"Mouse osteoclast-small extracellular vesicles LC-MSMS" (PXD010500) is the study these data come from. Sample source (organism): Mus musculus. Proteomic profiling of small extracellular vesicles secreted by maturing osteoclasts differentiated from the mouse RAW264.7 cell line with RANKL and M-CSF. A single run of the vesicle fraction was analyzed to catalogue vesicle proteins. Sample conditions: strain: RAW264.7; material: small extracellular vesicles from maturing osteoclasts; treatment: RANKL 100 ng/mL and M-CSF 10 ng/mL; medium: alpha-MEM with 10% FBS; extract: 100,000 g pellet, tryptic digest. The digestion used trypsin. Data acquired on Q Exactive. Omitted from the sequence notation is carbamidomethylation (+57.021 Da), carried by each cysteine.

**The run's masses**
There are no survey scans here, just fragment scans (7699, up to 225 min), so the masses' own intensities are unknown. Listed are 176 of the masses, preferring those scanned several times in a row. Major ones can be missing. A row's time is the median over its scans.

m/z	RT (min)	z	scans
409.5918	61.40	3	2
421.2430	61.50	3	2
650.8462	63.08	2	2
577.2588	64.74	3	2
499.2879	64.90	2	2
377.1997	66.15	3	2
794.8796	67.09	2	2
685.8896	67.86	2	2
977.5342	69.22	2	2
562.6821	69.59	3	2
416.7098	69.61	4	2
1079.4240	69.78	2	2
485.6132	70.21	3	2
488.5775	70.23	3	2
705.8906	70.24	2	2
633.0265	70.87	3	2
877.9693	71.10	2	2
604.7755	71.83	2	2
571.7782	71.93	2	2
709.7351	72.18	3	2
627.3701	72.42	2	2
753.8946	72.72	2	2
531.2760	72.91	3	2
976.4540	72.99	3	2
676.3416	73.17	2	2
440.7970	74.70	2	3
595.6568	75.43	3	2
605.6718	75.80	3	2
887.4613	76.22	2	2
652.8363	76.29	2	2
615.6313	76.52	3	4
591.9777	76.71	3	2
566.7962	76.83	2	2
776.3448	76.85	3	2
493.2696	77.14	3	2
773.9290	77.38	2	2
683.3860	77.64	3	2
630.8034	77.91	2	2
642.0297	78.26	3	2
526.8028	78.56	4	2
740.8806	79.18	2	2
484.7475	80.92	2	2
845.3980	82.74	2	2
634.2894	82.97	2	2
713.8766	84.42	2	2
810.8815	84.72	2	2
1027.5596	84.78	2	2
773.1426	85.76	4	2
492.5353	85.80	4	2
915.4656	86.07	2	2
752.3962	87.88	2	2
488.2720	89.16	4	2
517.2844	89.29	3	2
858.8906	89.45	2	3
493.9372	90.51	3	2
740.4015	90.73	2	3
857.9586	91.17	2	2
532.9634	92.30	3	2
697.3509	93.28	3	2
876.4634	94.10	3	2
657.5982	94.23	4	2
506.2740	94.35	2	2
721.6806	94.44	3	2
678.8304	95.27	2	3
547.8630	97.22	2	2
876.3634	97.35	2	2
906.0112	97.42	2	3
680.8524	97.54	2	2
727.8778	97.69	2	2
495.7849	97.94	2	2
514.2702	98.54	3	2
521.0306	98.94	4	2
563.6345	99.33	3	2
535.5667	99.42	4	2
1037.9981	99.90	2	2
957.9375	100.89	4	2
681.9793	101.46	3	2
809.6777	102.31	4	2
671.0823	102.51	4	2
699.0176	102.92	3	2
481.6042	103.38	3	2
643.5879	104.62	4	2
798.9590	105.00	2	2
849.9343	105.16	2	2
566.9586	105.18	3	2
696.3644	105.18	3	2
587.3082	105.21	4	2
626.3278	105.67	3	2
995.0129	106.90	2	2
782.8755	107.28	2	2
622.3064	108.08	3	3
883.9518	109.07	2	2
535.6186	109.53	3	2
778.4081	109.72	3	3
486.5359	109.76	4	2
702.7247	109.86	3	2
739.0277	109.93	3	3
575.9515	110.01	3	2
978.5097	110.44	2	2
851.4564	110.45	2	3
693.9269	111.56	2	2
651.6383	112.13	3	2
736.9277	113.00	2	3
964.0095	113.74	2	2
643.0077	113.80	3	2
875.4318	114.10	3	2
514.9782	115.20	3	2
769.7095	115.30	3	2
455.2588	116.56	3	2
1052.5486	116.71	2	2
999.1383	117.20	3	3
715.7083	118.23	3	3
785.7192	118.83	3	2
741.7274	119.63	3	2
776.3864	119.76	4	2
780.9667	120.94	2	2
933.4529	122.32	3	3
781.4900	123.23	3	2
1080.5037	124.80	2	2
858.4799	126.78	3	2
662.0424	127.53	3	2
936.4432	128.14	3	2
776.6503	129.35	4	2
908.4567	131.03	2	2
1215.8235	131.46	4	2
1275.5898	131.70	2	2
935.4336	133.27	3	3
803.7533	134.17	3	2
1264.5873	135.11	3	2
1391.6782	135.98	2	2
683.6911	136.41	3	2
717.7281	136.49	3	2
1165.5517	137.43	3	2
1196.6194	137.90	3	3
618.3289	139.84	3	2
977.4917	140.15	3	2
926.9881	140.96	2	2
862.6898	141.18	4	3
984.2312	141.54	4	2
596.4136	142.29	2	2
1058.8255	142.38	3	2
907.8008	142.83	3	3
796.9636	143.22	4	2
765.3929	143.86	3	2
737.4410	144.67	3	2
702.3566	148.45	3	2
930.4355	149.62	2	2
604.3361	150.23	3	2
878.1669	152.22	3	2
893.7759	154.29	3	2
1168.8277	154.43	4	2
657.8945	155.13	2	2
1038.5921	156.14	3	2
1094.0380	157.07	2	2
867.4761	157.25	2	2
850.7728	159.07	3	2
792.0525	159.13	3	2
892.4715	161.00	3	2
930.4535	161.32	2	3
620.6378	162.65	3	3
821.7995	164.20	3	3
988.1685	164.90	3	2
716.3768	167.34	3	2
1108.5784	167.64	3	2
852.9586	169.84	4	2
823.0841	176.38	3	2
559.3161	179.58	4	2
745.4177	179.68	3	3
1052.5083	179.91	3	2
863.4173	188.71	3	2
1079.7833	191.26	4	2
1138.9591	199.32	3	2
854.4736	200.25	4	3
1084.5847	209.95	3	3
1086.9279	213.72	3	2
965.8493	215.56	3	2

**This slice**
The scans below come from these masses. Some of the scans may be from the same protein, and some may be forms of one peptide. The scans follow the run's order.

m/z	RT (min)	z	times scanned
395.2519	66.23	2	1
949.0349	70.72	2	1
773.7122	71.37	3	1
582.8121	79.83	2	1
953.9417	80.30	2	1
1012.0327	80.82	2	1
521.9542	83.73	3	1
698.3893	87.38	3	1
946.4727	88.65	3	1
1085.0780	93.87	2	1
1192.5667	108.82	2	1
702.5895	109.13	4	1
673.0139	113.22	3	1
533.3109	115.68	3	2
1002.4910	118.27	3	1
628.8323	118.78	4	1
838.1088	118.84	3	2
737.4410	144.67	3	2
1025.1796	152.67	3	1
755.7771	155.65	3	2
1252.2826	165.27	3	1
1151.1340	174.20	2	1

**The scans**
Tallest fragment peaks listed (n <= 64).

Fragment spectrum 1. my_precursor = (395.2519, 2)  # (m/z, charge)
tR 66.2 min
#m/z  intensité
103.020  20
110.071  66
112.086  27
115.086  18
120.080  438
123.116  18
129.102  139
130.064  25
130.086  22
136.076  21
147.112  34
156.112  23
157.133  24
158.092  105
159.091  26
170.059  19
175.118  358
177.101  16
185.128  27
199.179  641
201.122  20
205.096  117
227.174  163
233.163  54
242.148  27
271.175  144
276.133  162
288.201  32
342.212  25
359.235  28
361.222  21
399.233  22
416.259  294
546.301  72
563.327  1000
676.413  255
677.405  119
Match: ILFGALR
Conf.: 0.99
Fragment annotation: imm(R-NH3) 112.086, imm(F) 120.080, internal AL-CO 157.133, y1-NH3 158.092, y1 175.118, internal FG-CO 177.101, internal AL 185.128, a2 199.179, internal FG 205.096, b2 227.174, internal GAL 242.148, y2-NH3 271.175, internal FGA 276.133, y2 288.201, y3-NH3 342.212, y3 359.235, y4-NH3 399.233, y4 416.259, y5-NH3 546.301, y5 563.327, y6 676.413

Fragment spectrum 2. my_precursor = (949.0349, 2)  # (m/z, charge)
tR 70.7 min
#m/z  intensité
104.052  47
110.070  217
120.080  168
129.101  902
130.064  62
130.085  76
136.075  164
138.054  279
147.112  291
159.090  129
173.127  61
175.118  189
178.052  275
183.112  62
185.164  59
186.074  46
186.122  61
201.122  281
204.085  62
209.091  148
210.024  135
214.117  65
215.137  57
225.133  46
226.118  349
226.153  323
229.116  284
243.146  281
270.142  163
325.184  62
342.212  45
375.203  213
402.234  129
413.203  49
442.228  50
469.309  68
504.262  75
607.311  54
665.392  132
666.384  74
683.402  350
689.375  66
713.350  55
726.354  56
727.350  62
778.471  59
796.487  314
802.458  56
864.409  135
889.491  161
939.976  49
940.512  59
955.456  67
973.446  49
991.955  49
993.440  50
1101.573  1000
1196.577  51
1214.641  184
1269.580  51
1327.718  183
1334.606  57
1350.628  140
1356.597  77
Match: EVVNKLIPDSIGKDIEK
Conf.: 0.99
Fragment annotation: y1-H2O 129.101, y1-NH3 130.085, y1 147.112, a2 201.122, b2 229.116, internal VNK 342.212, b4 442.228, internal NKLI 469.309, y4 504.262, b6-H2O 665.392, b6-NH3 666.384, b6 683.402, y6 689.375, b7-H2O 778.471, b7 796.487, y7 802.458, y8 889.491, precursor-NH3²⁺ 940.512, y10 1101.573, y11 1214.641, y12 1327.718

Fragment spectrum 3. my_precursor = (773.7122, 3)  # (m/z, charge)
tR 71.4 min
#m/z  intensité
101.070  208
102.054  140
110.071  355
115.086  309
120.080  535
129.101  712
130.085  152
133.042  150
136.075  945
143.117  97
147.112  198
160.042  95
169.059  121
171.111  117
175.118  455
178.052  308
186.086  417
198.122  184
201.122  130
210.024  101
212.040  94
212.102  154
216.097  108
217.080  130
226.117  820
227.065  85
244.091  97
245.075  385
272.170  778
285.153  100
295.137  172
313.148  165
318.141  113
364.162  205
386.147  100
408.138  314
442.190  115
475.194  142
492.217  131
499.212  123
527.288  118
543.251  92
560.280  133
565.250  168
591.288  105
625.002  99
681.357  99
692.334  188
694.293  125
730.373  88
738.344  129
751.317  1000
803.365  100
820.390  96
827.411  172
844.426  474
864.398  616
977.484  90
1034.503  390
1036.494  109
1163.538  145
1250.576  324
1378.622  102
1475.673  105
Match: GQVKNPGYPQSEGLLGECMVR
Conf.: 0.99
Fragment annotation: imm(Q) 101.070, imm(E) 102.054, imm(C(cam)) 133.042, imm(Y) 136.075, internal GL-CO 143.117, b2-NH3 169.059, internal GL 171.111, y1 175.118, b2 186.086, b4-H2O²⁺ 198.122, internal NP 212.102, internal QS 216.097, internal SE 217.080, internal PQ 226.117, b3 285.153, internal PQS-H2O 295.137, internal PQS 313.148, internal PGY 318.141, internal PQSE 442.190, internal PQSEG 499.212, b5 527.288, internal PGYPQ 543.251, y4 565.250, b7 681.357, y5 694.293, y13²⁺ 738.344, y6 751.317, b8-NH3 827.411, b8 844.426, y7 864.398, y8 977.484, y9 1034.503, y10 1163.538, y11 1250.576, y12 1378.622, y13 1475.673

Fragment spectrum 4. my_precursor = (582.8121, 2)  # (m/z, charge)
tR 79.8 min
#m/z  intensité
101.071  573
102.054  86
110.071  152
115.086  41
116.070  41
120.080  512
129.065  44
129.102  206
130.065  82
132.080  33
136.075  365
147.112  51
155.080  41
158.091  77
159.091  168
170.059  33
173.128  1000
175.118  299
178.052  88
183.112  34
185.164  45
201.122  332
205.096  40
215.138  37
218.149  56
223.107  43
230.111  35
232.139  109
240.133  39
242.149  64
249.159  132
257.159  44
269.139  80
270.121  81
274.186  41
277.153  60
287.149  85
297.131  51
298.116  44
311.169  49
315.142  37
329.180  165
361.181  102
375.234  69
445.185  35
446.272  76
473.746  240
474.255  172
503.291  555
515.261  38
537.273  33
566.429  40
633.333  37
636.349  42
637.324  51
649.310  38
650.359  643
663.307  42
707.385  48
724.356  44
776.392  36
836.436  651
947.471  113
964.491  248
Match: SLQWFGATVR
Conf.: 0.99
Fragment annotation: imm(Q) 101.071, imm(F) 120.080, internal GA 129.065, y1-NH3 158.091, imm(W) 159.091, a2 173.128, y1 175.118, b2-H2O 183.112, b2 201.122, internal FG 205.096, internal GAT 230.111, internal LQ 242.149, y2-NH3 257.159, y2 274.186, internal QW-CO 287.149, b3-H2O 311.169, internal QW 315.142, b3 329.180, y3 375.234, y4 446.272, y8-H2O²⁺ 473.746, y5 503.291, b4 515.261, y6-NH3 633.333, y6 650.359, y7 836.436, y8-NH3 947.471, y8 964.491

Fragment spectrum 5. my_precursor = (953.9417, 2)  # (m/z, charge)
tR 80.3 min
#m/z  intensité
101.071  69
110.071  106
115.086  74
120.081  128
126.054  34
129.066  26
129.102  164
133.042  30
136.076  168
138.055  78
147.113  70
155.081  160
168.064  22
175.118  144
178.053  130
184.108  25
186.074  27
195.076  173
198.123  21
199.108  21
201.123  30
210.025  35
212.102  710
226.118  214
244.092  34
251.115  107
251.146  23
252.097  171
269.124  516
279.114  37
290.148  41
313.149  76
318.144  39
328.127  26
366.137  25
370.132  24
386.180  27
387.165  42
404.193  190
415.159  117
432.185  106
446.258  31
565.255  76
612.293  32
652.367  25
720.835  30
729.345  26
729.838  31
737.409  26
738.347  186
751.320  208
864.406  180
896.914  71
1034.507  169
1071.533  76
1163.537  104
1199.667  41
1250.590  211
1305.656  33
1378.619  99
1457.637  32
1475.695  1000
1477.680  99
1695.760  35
Relative to scan 3, the neutral mass is about 412.25 Da lighter. Recurring here: that scan's y6, y7, y9, y10, y11, y12, y13 and y13²⁺. Moved by the same mass: scan 3's b8 to 432.185 (b4 here).
Match: NPGYPQSEGLLGECMVR
Conf.: 0.99
Fragment annotation: imm(Q) 101.071, imm(C(cam)) 133.042, imm(Y) 136.076, internal PG 155.081, y1 175.118, a2 184.108, b2-NH3 195.076, internal PQ-CO 198.123, b2 212.102, internal PQ 226.118, b3-H2O 251.115, b3-NH3 252.097, b3 269.124, internal PQS 313.149, internal PGY 318.144, a4 404.193, b4-NH3 415.159, b4 432.185, y4 565.255, internal PQSEGL 612.293, y13-H2O²⁺ 729.345, y13-NH3²⁺ 729.838, y13²⁺ 738.347, y6 751.320, y7 864.406, y16²⁺ 896.914, y9 1034.507, y10 1163.537, y11 1250.590, y12 1378.619, y13 1475.695, y15 1695.760

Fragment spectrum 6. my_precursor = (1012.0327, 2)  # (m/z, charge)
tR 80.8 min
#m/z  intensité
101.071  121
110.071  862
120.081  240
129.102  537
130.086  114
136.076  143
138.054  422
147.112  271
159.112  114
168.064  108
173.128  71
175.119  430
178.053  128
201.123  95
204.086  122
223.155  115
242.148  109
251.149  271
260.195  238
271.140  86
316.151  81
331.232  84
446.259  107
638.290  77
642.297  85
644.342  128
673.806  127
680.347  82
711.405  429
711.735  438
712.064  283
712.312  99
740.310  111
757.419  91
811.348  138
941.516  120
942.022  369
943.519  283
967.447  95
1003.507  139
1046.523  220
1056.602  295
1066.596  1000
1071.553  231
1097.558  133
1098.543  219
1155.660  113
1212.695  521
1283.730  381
Match: GTLSDEHAGVISVLAQQAAR
Conf.: 0.90
Fragment annotation: imm(Q) 101.071, imm(H) 110.071, y1 175.119, y6 644.342, b7 740.310, y7 757.419, b8 811.348, y9 943.519, b10 967.447, precursor-NH3²⁺ 1003.507, y10 1056.602, y11 1155.660, y12 1212.695, y13 1283.730

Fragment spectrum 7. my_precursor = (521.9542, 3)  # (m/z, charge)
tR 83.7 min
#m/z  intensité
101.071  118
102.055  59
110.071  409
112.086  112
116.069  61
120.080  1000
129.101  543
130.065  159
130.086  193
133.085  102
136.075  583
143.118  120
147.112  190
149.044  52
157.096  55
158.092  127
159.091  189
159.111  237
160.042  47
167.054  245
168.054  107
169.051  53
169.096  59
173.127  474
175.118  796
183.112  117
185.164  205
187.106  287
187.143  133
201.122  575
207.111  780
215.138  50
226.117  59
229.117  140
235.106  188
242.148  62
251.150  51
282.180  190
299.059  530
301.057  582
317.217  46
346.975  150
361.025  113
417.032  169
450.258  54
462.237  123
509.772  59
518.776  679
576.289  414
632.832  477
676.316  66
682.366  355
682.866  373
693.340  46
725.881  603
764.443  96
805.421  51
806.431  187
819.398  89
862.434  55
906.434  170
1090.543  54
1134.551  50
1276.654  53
Match: LSVLDLSYNRLDR
Conf.: 0.99
Fragment annotation: imm(R-NH3) 112.086, imm(Y) 136.075, y1-NH3 158.092, internal SV-CO 159.111, internal SV-H2O 169.096, a2 173.127, y1 175.118, b2-H2O 183.112, internal SV 187.106, b2 201.122, internal LD 229.117, b3-H2O 282.180, y7²⁺ 462.237, y8-H2O²⁺ 509.772, y8²⁺ 518.776, y9²⁺ 576.289, y10²⁺ 632.832, y11²⁺ 682.366, y11²⁺ M+1 682.866, y12²⁺ 725.881, y6-NH3 819.398, y7-NH3 906.434, y9-NH3 1134.551

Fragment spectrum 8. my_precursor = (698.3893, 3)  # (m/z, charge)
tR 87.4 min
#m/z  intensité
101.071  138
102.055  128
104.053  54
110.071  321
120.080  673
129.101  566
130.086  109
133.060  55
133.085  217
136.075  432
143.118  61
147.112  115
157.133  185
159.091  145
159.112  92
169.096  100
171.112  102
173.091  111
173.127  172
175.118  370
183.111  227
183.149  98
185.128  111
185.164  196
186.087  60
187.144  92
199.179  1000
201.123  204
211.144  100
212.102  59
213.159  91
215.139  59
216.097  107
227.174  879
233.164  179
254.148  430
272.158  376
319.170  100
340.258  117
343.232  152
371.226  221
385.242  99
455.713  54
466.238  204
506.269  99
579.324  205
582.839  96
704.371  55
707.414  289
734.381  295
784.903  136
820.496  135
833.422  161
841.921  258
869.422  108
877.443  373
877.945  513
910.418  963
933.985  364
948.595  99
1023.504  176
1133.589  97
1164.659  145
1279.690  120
Match: ILIANTGMDTDKIKIFGSR
Conf.: 0.90
Fragment annotation: imm(M) 104.053, imm(F) 120.080, internal IA-CO 157.133, y1 175.118, internal IA 185.128, internal AN 186.087, a2 199.179, internal NT 216.097, b2 227.174, y3 319.170, b3 340.258, y4 466.238, y5 579.324, y10²⁺ 582.839, y6 707.414, y13²⁺ 734.381, y14²⁺ 784.903, y7 820.496, y15²⁺ 841.921, y16²⁺ 877.443, y16²⁺ M+1 877.945, y17²⁺ 933.985, y8 948.595, y10 1164.659, y11 1279.690
Another precursor seems to contribute: VTAVIPCFPYAR [z=2] - b2 201.123, b3 272.158, b4 371.226, y4 506.269, y7 910.418, y8 1023.504

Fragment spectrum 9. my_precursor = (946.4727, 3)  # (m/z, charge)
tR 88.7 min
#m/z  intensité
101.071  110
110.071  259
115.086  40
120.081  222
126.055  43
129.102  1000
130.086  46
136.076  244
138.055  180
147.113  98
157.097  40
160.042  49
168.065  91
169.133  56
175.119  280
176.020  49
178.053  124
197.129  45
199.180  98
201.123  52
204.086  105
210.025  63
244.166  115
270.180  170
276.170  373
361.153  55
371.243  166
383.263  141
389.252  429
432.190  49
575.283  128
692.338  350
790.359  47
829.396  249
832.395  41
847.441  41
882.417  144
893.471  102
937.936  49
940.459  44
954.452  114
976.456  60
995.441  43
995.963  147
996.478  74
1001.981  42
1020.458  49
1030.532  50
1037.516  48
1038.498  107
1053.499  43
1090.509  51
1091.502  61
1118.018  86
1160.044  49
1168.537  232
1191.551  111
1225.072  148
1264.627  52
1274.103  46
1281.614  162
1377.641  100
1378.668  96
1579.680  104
Match: FKLITEDVQGKNCLTNFHGMDLTR
Conf.: 0.99
Fragment annotation: imm(Q) 101.071, imm(H) 110.071, imm(F) 120.081, y1 175.119, b2 276.170, b3-H2O 371.243, b3 389.252, y6 692.338, y7 829.396, b7 847.441, y15²⁺ 882.417, y16-NH3²⁺ 937.936, precursor-H2O³⁺ 940.459, y8 976.456, y17²⁺ 995.963, y18²⁺ 1053.499, y9 1090.509, y19²⁺ 1118.018, y20-NH3²⁺ 1160.044, y20²⁺ 1168.537, y10 1191.551, b21²⁺ 1225.072, b22²⁺ 1281.614

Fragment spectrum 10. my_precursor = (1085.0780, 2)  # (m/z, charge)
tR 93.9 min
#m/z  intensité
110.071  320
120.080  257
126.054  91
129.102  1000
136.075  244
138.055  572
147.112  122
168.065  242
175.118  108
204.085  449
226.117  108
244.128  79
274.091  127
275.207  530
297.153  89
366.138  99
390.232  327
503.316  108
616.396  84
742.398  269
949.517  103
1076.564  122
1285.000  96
Match: KLGGSLADSYLDEGFLLDKK
Conf.: 0.90
Fragment annotation: imm(F) 120.080, y1-H2O 129.102, imm(Y) 136.075, y1 147.112, y2 275.207, y3 390.232, y4 503.316, y5 616.396, b8 742.398, y8 949.517, precursor-NH3²⁺ 1076.564

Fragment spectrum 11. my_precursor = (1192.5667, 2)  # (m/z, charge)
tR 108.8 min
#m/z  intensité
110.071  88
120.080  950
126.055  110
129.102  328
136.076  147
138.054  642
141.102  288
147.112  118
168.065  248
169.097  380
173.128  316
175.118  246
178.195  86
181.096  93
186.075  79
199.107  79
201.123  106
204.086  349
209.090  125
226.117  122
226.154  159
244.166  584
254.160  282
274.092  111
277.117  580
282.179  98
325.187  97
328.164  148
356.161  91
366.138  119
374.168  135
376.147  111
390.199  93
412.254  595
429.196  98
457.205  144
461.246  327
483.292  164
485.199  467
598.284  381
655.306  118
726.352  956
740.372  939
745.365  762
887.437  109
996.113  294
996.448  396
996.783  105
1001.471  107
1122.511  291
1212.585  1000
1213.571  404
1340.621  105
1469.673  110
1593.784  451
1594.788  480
Match: EPFELGELEQPNGGFPCAPAPK
Conf.: 0.99
Fragment annotation: imm(F) 120.080, y1-H2O 129.102, internal AP-CO 141.102, y1 147.112, internal AP 169.097, a2 199.107, b2-H2O 209.090, internal QP 226.117, y2-H2O 226.154, y2 244.166, internal FE 277.117, b3-H2O 356.161, b3 374.168, internal FEL 390.199, y4 412.254, internal ELGE 429.196, y5 483.292, b4-H2O 485.199, b5-H2O 598.284, b6-H2O 655.306, y7 740.372, y8 887.437, y10 1001.471, y12 1212.585, y13 1340.621, y14 1469.673

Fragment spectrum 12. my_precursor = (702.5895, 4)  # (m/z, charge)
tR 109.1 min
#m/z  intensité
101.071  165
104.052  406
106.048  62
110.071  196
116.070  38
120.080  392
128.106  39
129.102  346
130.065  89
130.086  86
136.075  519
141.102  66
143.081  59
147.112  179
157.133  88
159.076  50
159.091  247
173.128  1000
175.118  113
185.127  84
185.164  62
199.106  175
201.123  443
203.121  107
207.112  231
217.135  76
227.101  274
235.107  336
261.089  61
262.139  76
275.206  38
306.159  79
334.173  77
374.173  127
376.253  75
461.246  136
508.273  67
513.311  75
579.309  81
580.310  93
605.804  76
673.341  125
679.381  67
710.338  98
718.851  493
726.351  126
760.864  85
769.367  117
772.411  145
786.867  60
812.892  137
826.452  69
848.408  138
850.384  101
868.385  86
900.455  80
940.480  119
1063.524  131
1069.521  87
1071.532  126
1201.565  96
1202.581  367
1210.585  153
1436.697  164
Match: YAVWFGGSMLASTPEFYQVCHTKK
Conf.: 0.99
Fragment annotation: imm(Q) 101.071, imm(M) 104.052, imm(H) 110.071, imm(F) 120.080, y1-H2O 129.102, y1-NH3 130.086, imm(Y) 136.075, y1 147.112, internal LA-CO 157.133, internal AS 159.076, imm(W) 159.091, internal LA 185.127, internal TP 199.106, a2 207.112, internal PE 227.101, b2 235.107, y2 275.206, b3 334.173, y3 376.253, y4 513.311, y9²⁺ 605.804, y5 673.341, y11-NH3²⁺ 710.338, y11²⁺ 718.851, y12-NH3²⁺ 760.864, y12²⁺ 769.367, y6 772.411, y13²⁺ 812.892, y14²⁺ 848.408, b8-H2O 850.384, b8 868.385, y7 900.455, y8 1063.524, y9 1210.585, y11 1436.697

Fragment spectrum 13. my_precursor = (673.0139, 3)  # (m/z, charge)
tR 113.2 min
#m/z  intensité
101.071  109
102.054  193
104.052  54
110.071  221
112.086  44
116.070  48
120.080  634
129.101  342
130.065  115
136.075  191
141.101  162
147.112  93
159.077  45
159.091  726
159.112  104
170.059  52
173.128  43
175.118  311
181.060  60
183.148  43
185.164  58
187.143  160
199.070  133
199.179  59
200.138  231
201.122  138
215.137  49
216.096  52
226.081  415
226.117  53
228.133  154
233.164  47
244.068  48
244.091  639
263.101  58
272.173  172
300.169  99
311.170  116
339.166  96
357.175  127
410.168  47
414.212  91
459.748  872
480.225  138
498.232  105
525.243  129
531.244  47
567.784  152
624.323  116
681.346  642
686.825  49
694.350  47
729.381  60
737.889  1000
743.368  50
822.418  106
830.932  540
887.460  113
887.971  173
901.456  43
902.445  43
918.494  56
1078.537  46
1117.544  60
Match: ENLWLNLTDGSILCGRR
Conf.: 0.99
Fragment annotation: a1 102.054, imm(R-NH3) 112.086, imm(W) 159.091, internal SI-CO 173.128, y1 175.118, internal LT-CO 187.143, internal NL-CO 200.138, internal SI 201.122, internal LT 215.137, a2 216.096, b2-H2O 226.081, internal NL 228.133, b2 244.091, internal LW-CO 272.173, internal LW 300.169, b3-H2O 339.166, b3 357.175, internal NLW 414.212, y8²⁺ 459.748, b4-H2O 525.243, y4-NH3 531.244, y10²⁺ 567.784, y11²⁺ 624.323, y12²⁺ 681.346, y13-NH3²⁺ 729.381, y13²⁺ 737.889, y14-NH3²⁺ 822.418, y14²⁺ 830.932, y15²⁺ 887.460, y8-NH3 901.456, y8 918.494, y10-NH3 1117.544

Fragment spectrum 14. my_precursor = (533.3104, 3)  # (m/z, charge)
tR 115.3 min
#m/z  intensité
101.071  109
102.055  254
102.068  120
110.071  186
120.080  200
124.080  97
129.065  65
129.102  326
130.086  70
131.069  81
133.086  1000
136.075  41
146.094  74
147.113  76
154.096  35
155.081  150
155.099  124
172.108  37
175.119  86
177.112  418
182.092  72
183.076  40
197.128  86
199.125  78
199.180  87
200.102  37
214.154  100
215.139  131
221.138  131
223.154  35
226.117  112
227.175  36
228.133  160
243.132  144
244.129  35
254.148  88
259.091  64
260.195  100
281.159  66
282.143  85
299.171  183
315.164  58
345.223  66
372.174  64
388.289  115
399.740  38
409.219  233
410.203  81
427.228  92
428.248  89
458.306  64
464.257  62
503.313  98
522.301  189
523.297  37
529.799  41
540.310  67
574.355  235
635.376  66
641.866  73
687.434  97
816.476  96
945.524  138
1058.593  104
Match: QAVQILEELADKLK
Conf.: 0.99
Fragment annotation: a1 101.071, imm(E) 102.055, y1-H2O 129.102, y1-NH3 130.086, y1 147.113, a2 172.108, b2-H2O 182.092, b2-NH3 183.076, b2 200.102, y2 260.195, b3-H2O 281.159, b3-NH3 282.143, b3 299.171, internal ADK 315.164, internal LEE 372.174, y3 388.289, y7-H2O²⁺ 399.740, b4-H2O 409.219, b4-NH3 410.203, b4 427.228, internal LADK 428.248, y8-H2O²⁺ 464.257, y4 503.313, b5-H2O 522.301, b5-NH3 523.297, y9²⁺ 529.799, b5 540.310, y5 574.355, b6-H2O 635.376, y11-NH3²⁺ 641.866, y6 687.434, y7 816.476, y8 945.524, y9 1058.593

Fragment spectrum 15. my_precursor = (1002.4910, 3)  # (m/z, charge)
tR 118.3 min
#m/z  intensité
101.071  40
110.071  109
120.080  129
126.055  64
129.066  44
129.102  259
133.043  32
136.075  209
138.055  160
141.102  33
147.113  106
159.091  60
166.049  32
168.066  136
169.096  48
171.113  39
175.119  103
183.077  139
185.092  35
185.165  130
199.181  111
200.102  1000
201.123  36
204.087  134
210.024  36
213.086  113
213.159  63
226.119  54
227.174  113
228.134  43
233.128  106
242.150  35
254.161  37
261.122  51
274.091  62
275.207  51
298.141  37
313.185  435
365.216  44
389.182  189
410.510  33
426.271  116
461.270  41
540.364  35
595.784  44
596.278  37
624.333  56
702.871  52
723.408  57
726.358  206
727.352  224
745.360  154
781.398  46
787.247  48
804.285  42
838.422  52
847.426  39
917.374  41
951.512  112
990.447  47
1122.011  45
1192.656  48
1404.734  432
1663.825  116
Match: AQILLDCGEDNICVPDLQLDVYGEKK
Conf.: 0.99
Fragment annotation: imm(Q) 101.071, y1-H2O 129.102, imm(C(cam)) 133.043, imm(Y) 136.075, y1 147.113, b2-NH3 183.077, internal PD-CO 185.092, internal IL-CO 199.181, b2 200.102, internal PD 213.086, internal IL 227.174, internal NI 228.134, internal QI 242.150, y2 275.207, b3 313.185, b4 426.271, y4 461.270, y5 624.333, y12²⁺ 702.871, y6 723.408, y7 838.422, y8 951.512, y10 1192.656, y12 1404.734, y14 1663.825

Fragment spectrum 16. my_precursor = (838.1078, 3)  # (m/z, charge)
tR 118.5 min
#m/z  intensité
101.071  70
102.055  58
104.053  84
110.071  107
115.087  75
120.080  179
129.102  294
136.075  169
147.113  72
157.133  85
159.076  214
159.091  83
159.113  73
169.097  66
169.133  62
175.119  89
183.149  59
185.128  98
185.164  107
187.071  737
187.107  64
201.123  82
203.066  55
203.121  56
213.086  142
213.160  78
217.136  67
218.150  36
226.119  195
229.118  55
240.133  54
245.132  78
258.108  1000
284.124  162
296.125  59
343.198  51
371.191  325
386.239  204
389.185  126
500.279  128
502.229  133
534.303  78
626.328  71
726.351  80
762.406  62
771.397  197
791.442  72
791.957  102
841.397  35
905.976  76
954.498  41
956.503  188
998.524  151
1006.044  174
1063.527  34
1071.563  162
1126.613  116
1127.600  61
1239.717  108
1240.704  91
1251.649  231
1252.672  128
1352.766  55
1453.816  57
Match: DAALMVTNDGATILKNIGVDNPAAK
Conf.: 0.99
Fragment annotation: imm(M) 104.053, y1-H2O 129.102, y1 147.113, internal AL-CO 157.133, a2 159.076, internal PA 169.097, internal AL 185.128, b2 187.071, y2-NH3 201.123, internal LM-CO 217.136, y2 218.150, internal PAA 240.133, internal LM 245.132, b3 258.108, a4 343.198, b4 371.191, y4 386.239, y5 500.279, b5 502.229, y8 771.397, y16²⁺ 791.442, y18²⁺ 905.976, y19²⁺ 956.503, y10 998.524, y20²⁺ 1006.044, y21²⁺ 1071.563, y11 1126.613, y12 1239.717, y13 1352.766, y14 1453.816

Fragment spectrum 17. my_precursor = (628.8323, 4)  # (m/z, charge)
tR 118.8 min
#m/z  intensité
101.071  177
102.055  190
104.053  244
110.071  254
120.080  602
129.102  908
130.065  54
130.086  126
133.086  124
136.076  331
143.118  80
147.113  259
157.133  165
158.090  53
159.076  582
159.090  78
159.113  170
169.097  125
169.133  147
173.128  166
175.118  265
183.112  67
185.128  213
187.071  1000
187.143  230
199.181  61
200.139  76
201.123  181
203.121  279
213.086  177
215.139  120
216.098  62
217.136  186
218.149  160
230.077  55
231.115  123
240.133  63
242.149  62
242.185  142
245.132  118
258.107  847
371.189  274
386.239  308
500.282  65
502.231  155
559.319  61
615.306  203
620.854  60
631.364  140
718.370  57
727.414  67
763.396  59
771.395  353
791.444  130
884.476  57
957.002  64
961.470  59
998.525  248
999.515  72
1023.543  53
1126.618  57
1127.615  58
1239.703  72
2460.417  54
The same neutral mass as scan 16, in a different charge state and at about the same time. Shared peaks include scan 16's y2, y4, y5, y8, y10, y11, y12 and y16²⁺.
Match: DAALMVTNDGATILKNIGVDNPAAK
Conf.: 0.99
Fragment annotation: imm(M) 104.053, y1-H2O 129.102, y1-NH3 130.086, y1 147.113, internal AL-CO 157.133, a2 159.076, internal PA 169.097, internal AL 185.128, b2 187.071, internal TI-CO 187.143, y2-H2O 200.139, y2-NH3 201.123, internal MV-CO 203.121, internal TI 215.139, internal TN 216.098, internal LM-CO 217.136, y2 218.149, internal ND 230.077, internal MV 231.115, internal PAA 240.133, internal LK 242.185, internal LM 245.132, b3 258.107, b4 371.189, y4 386.239, y5 500.282, b5 502.231, y6 615.306, y14²⁺ 727.414, y8 771.395, y16²⁺ 791.444, y9 884.476, y10 998.525, y11 1126.618, y11 M+1 1127.615, y12 1239.703

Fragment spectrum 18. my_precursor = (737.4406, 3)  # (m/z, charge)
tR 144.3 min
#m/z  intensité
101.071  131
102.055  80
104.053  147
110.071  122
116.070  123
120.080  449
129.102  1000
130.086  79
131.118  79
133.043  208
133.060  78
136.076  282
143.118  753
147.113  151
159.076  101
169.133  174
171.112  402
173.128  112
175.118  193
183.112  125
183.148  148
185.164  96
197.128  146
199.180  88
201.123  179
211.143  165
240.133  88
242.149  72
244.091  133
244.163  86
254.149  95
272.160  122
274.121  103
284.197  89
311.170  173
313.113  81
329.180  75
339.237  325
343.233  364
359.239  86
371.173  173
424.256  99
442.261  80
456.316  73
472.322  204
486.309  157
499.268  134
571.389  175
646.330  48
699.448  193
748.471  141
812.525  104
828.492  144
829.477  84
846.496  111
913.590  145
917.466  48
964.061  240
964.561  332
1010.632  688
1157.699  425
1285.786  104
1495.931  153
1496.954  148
Match: GLISALCPLKFPTLQVLALR
Conf.: 0.99
Fragment annotation: imm(Q) 101.071, imm(F) 120.080, imm(C(cam)) 133.043, a2 143.118, internal SA 159.076, b2 171.112, internal IS-CO 173.128, y1 175.118, internal IS-H2O 183.112, internal PL-CO 183.148, internal IS 201.123, internal PL 211.143, internal LQ 242.149, internal ISA-H2O 254.149, internal ISA 272.160, internal LC 274.121, b3 284.197, internal PLK 339.237, y3 359.239, internal LCP 371.173, b5-H2O 424.256, b5 442.261, y4 472.322, internal PLKF 486.309, internal CPLK 499.268, y5 571.389, y6 699.448, y13²⁺ 748.471, y7 812.525, y14²⁺ 828.492, y8 913.590, y17²⁺ 964.061, y17²⁺ M+1 964.561, y9 1010.632, y10 1157.699, y11 1285.786, y13 1495.931

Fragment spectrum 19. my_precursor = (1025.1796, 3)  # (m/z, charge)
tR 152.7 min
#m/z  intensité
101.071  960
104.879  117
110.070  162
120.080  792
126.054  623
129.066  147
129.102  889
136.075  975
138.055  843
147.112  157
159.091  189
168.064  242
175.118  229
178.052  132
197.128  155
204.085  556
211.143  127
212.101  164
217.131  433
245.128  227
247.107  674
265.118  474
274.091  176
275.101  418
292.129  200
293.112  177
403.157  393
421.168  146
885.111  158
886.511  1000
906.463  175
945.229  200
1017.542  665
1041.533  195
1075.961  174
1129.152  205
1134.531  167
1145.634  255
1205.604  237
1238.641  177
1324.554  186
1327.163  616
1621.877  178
Match: EYQPFSLQCEAVYEALKMPYQILPR
Conf.: 0.90
Fragment annotation: imm(Q) 101.071, imm(F) 120.080, imm(Y) 136.075, y1 175.118, internal LP 211.143, internal PF-CO 217.131, internal PF 245.128, a2 265.118, b2-H2O 275.101, internal YQ 292.129, b2 293.112, b3-H2O 403.157, b3 421.168, y22³⁺ 885.111, y7 886.511, y8 1017.542, b19-NH3²⁺ 1134.531, y9 1145.634, y22²⁺ 1327.163, y13 1621.877

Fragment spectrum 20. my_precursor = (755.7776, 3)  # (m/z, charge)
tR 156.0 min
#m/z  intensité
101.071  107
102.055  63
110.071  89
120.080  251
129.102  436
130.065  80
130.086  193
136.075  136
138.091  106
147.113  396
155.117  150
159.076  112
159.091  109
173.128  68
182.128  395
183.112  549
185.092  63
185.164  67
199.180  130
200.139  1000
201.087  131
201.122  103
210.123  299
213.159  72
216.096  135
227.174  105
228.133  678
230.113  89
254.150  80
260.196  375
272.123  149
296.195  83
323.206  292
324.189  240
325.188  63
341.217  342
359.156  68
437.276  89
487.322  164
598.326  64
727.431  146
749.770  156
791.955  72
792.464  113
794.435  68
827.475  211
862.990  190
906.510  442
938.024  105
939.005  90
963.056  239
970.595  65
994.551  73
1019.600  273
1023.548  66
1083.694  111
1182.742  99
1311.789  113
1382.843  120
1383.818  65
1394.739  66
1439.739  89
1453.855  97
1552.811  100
Match: QVLLSAAEAAEVILRVDNIIK
Conf.: 0.99
Fragment annotation: a1 101.071, imm(E) 102.055, y1-H2O 129.102, y1-NH3 130.086, y1 147.113, internal SA 159.076, internal LS-CO 173.128, internal LS-H2O 183.112, internal VL-CO 185.164, internal LL-CO 199.180, a2 200.139, internal AE 201.087, internal LS 201.122, b2-H2O 210.123, internal VL 213.159, internal LL 227.174, b2 228.133, internal SAA 230.113, y2 260.196, internal AAE 272.123, b3-H2O 323.206, b3-NH3 324.189, b3 341.217, internal SAAE 359.156, b4-NH3 437.276, y4 487.322, y13²⁺ 727.431, precursor-H2O³⁺ 749.770, y14²⁺ 791.955, y14²⁺ M+1 792.464, b8-H2O 794.435, y15²⁺ 827.475, y16²⁺ 862.990, y17²⁺ 906.510, b18-H2O²⁺ 938.024, y18²⁺ 963.056, y8 970.595, b19-H2O²⁺ 994.551, y19²⁺ 1019.600, y9 1083.694, y10 1182.742, y11 1311.789, y12 1382.843, y13 1453.855

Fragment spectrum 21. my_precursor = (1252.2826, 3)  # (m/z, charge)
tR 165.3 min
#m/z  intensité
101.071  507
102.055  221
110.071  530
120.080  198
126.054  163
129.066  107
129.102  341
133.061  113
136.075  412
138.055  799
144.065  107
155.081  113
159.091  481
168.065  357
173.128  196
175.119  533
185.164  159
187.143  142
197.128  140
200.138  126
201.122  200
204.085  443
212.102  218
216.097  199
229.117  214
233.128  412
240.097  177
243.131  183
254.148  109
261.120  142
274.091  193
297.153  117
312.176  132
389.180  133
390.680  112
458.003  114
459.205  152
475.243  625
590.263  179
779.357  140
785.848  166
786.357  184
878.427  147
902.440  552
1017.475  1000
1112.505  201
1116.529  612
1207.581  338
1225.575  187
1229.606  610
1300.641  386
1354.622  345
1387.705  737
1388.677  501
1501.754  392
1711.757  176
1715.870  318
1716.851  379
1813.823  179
Match: EVAETSMHNLLETDIEQVSQLSALVDAQLDYHR
Conf.: 0.99
Fragment annotation: imm(Q) 101.071, a1 102.055, imm(H) 110.071, imm(Y) 136.075, y1 175.119, a2 201.122, internal SQ 216.097, b2 229.117, internal LE 243.131, y2 312.176, internal LETD 459.205, y3 475.243, y4 590.263, b14²⁺ 785.848, y7 902.440, y8 1017.475, b10 1112.505, y9 1116.529, b11-H2O 1207.581, b11 1225.575, y10 1229.606, y11 1300.641, b12 1354.622, y12 1387.705, y15 1715.870

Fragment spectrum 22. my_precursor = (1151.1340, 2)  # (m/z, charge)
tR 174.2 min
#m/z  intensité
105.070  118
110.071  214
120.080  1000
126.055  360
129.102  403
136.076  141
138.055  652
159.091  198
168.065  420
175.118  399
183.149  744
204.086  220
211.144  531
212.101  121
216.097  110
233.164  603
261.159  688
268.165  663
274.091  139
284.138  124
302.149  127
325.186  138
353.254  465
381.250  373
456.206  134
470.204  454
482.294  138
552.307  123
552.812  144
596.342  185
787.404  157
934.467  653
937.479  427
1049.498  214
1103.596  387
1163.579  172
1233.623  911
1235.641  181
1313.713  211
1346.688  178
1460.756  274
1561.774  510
Match: FLVPLGITNIAIDFGEQALNR
Conf.: 0.90
Fragment annotation: imm(F) 120.080, y1 175.118, a2 233.164, b2 261.159, internal PLG 268.165, internal PLGI 381.250, internal PLGIT 482.294, internal PLGITN 596.342, y7 787.404, y8 934.467, y9 1049.498, y11 1233.623, y12 1346.688, y13 1460.756, y14 1561.774

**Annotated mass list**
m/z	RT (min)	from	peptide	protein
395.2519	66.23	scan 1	ILFGALR	Cd14
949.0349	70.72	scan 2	EVVNKLIPDSIGKDIEK	Rps3a
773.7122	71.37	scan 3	GQVKNPGYPQSEGLLGECMVR	Sh3gl1
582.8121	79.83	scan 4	SLQWFGATVR	Itga5
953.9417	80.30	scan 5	NPGYPQSEGLLGECMVR	Sh3gl1
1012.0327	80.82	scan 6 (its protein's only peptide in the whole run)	GTLSDEHAGVISVLAQQAAR	Lamtor5 (rests on one peptide)
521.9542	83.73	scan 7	LSVLDLSYNRLDR	Cd14
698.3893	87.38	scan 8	ILIANTGMDTDKIKIFGSR	Cct2
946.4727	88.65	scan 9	FKLITEDVQGKNCLTNFHGMDLTR	Rps3a
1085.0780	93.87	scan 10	KLGGSLADSYLDEGFLLDKK	Cct2
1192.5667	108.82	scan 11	EPFELGELEQPNGGFPCAPAPK	Sh3gl1
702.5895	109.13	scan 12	YAVWFGGSMLASTPEFYQVCHTKK	Actr3
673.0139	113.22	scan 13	ENLWLNLTDGSILCGRR	Usp5
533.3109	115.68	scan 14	QAVQILEELADKLK	Sh3gl1
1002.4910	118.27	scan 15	AQILLDCGEDNICVPDLQLDVYGEKK	Itga5
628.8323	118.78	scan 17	DAALMVTNDGATILKNIGVDNPAAK	Cct2
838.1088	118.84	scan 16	DAALMVTNDGATILKNIGVDNPAAK	Cct2
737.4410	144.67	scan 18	GLISALCPLKFPTLQVLALR	Cd14
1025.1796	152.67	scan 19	EYQPFSLQCEAVYEALKMPYQILPR	Itga5
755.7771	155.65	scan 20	QVLLSAAEAAEVILRVDNIIK	Cct2
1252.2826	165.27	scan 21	EVAETSMHNLLETDIEQVSQLSALVDAQLDYHR	Sh3gl1
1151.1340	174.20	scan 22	FLVPLGITNIAIDFGEQALNR	Ankh

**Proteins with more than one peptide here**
- Scans 1, 7 and 18: 3 peptides of Monocyte differentiation antigen CD14 (Cd14, P10810). These scans cover residues 101-107, 207-226 and 293-305 of its 366 residues.
- Scans 2 and 9: 2 peptides of Small ribosomal subunit protein eS1 (Rps3a, P97351). These scans cover residues 84-107 and 183-199 of its 264 residues.
- Scans 3, 5, 11, 14 and 21: 5 peptides of Endophilin-A2 (Sh3gl1, Q62419). These scans cover residues 79-99, 195-241 and 261-282 of its 368 residues.
- Scans 4, 15 and 19: 3 peptides of Integrin alpha-5 (Itga5, P11688). These scans cover residues 141-150, 642-667 and 953-977 of its 1053 residues.
- Scans 8, 10, 16, 17 and 20: 4 peptides of T-complex protein 1 subunit beta (Cct2, P80314). These scans cover residues 58-82, 204-223, 237-255 and 502-522 of its 535 residues.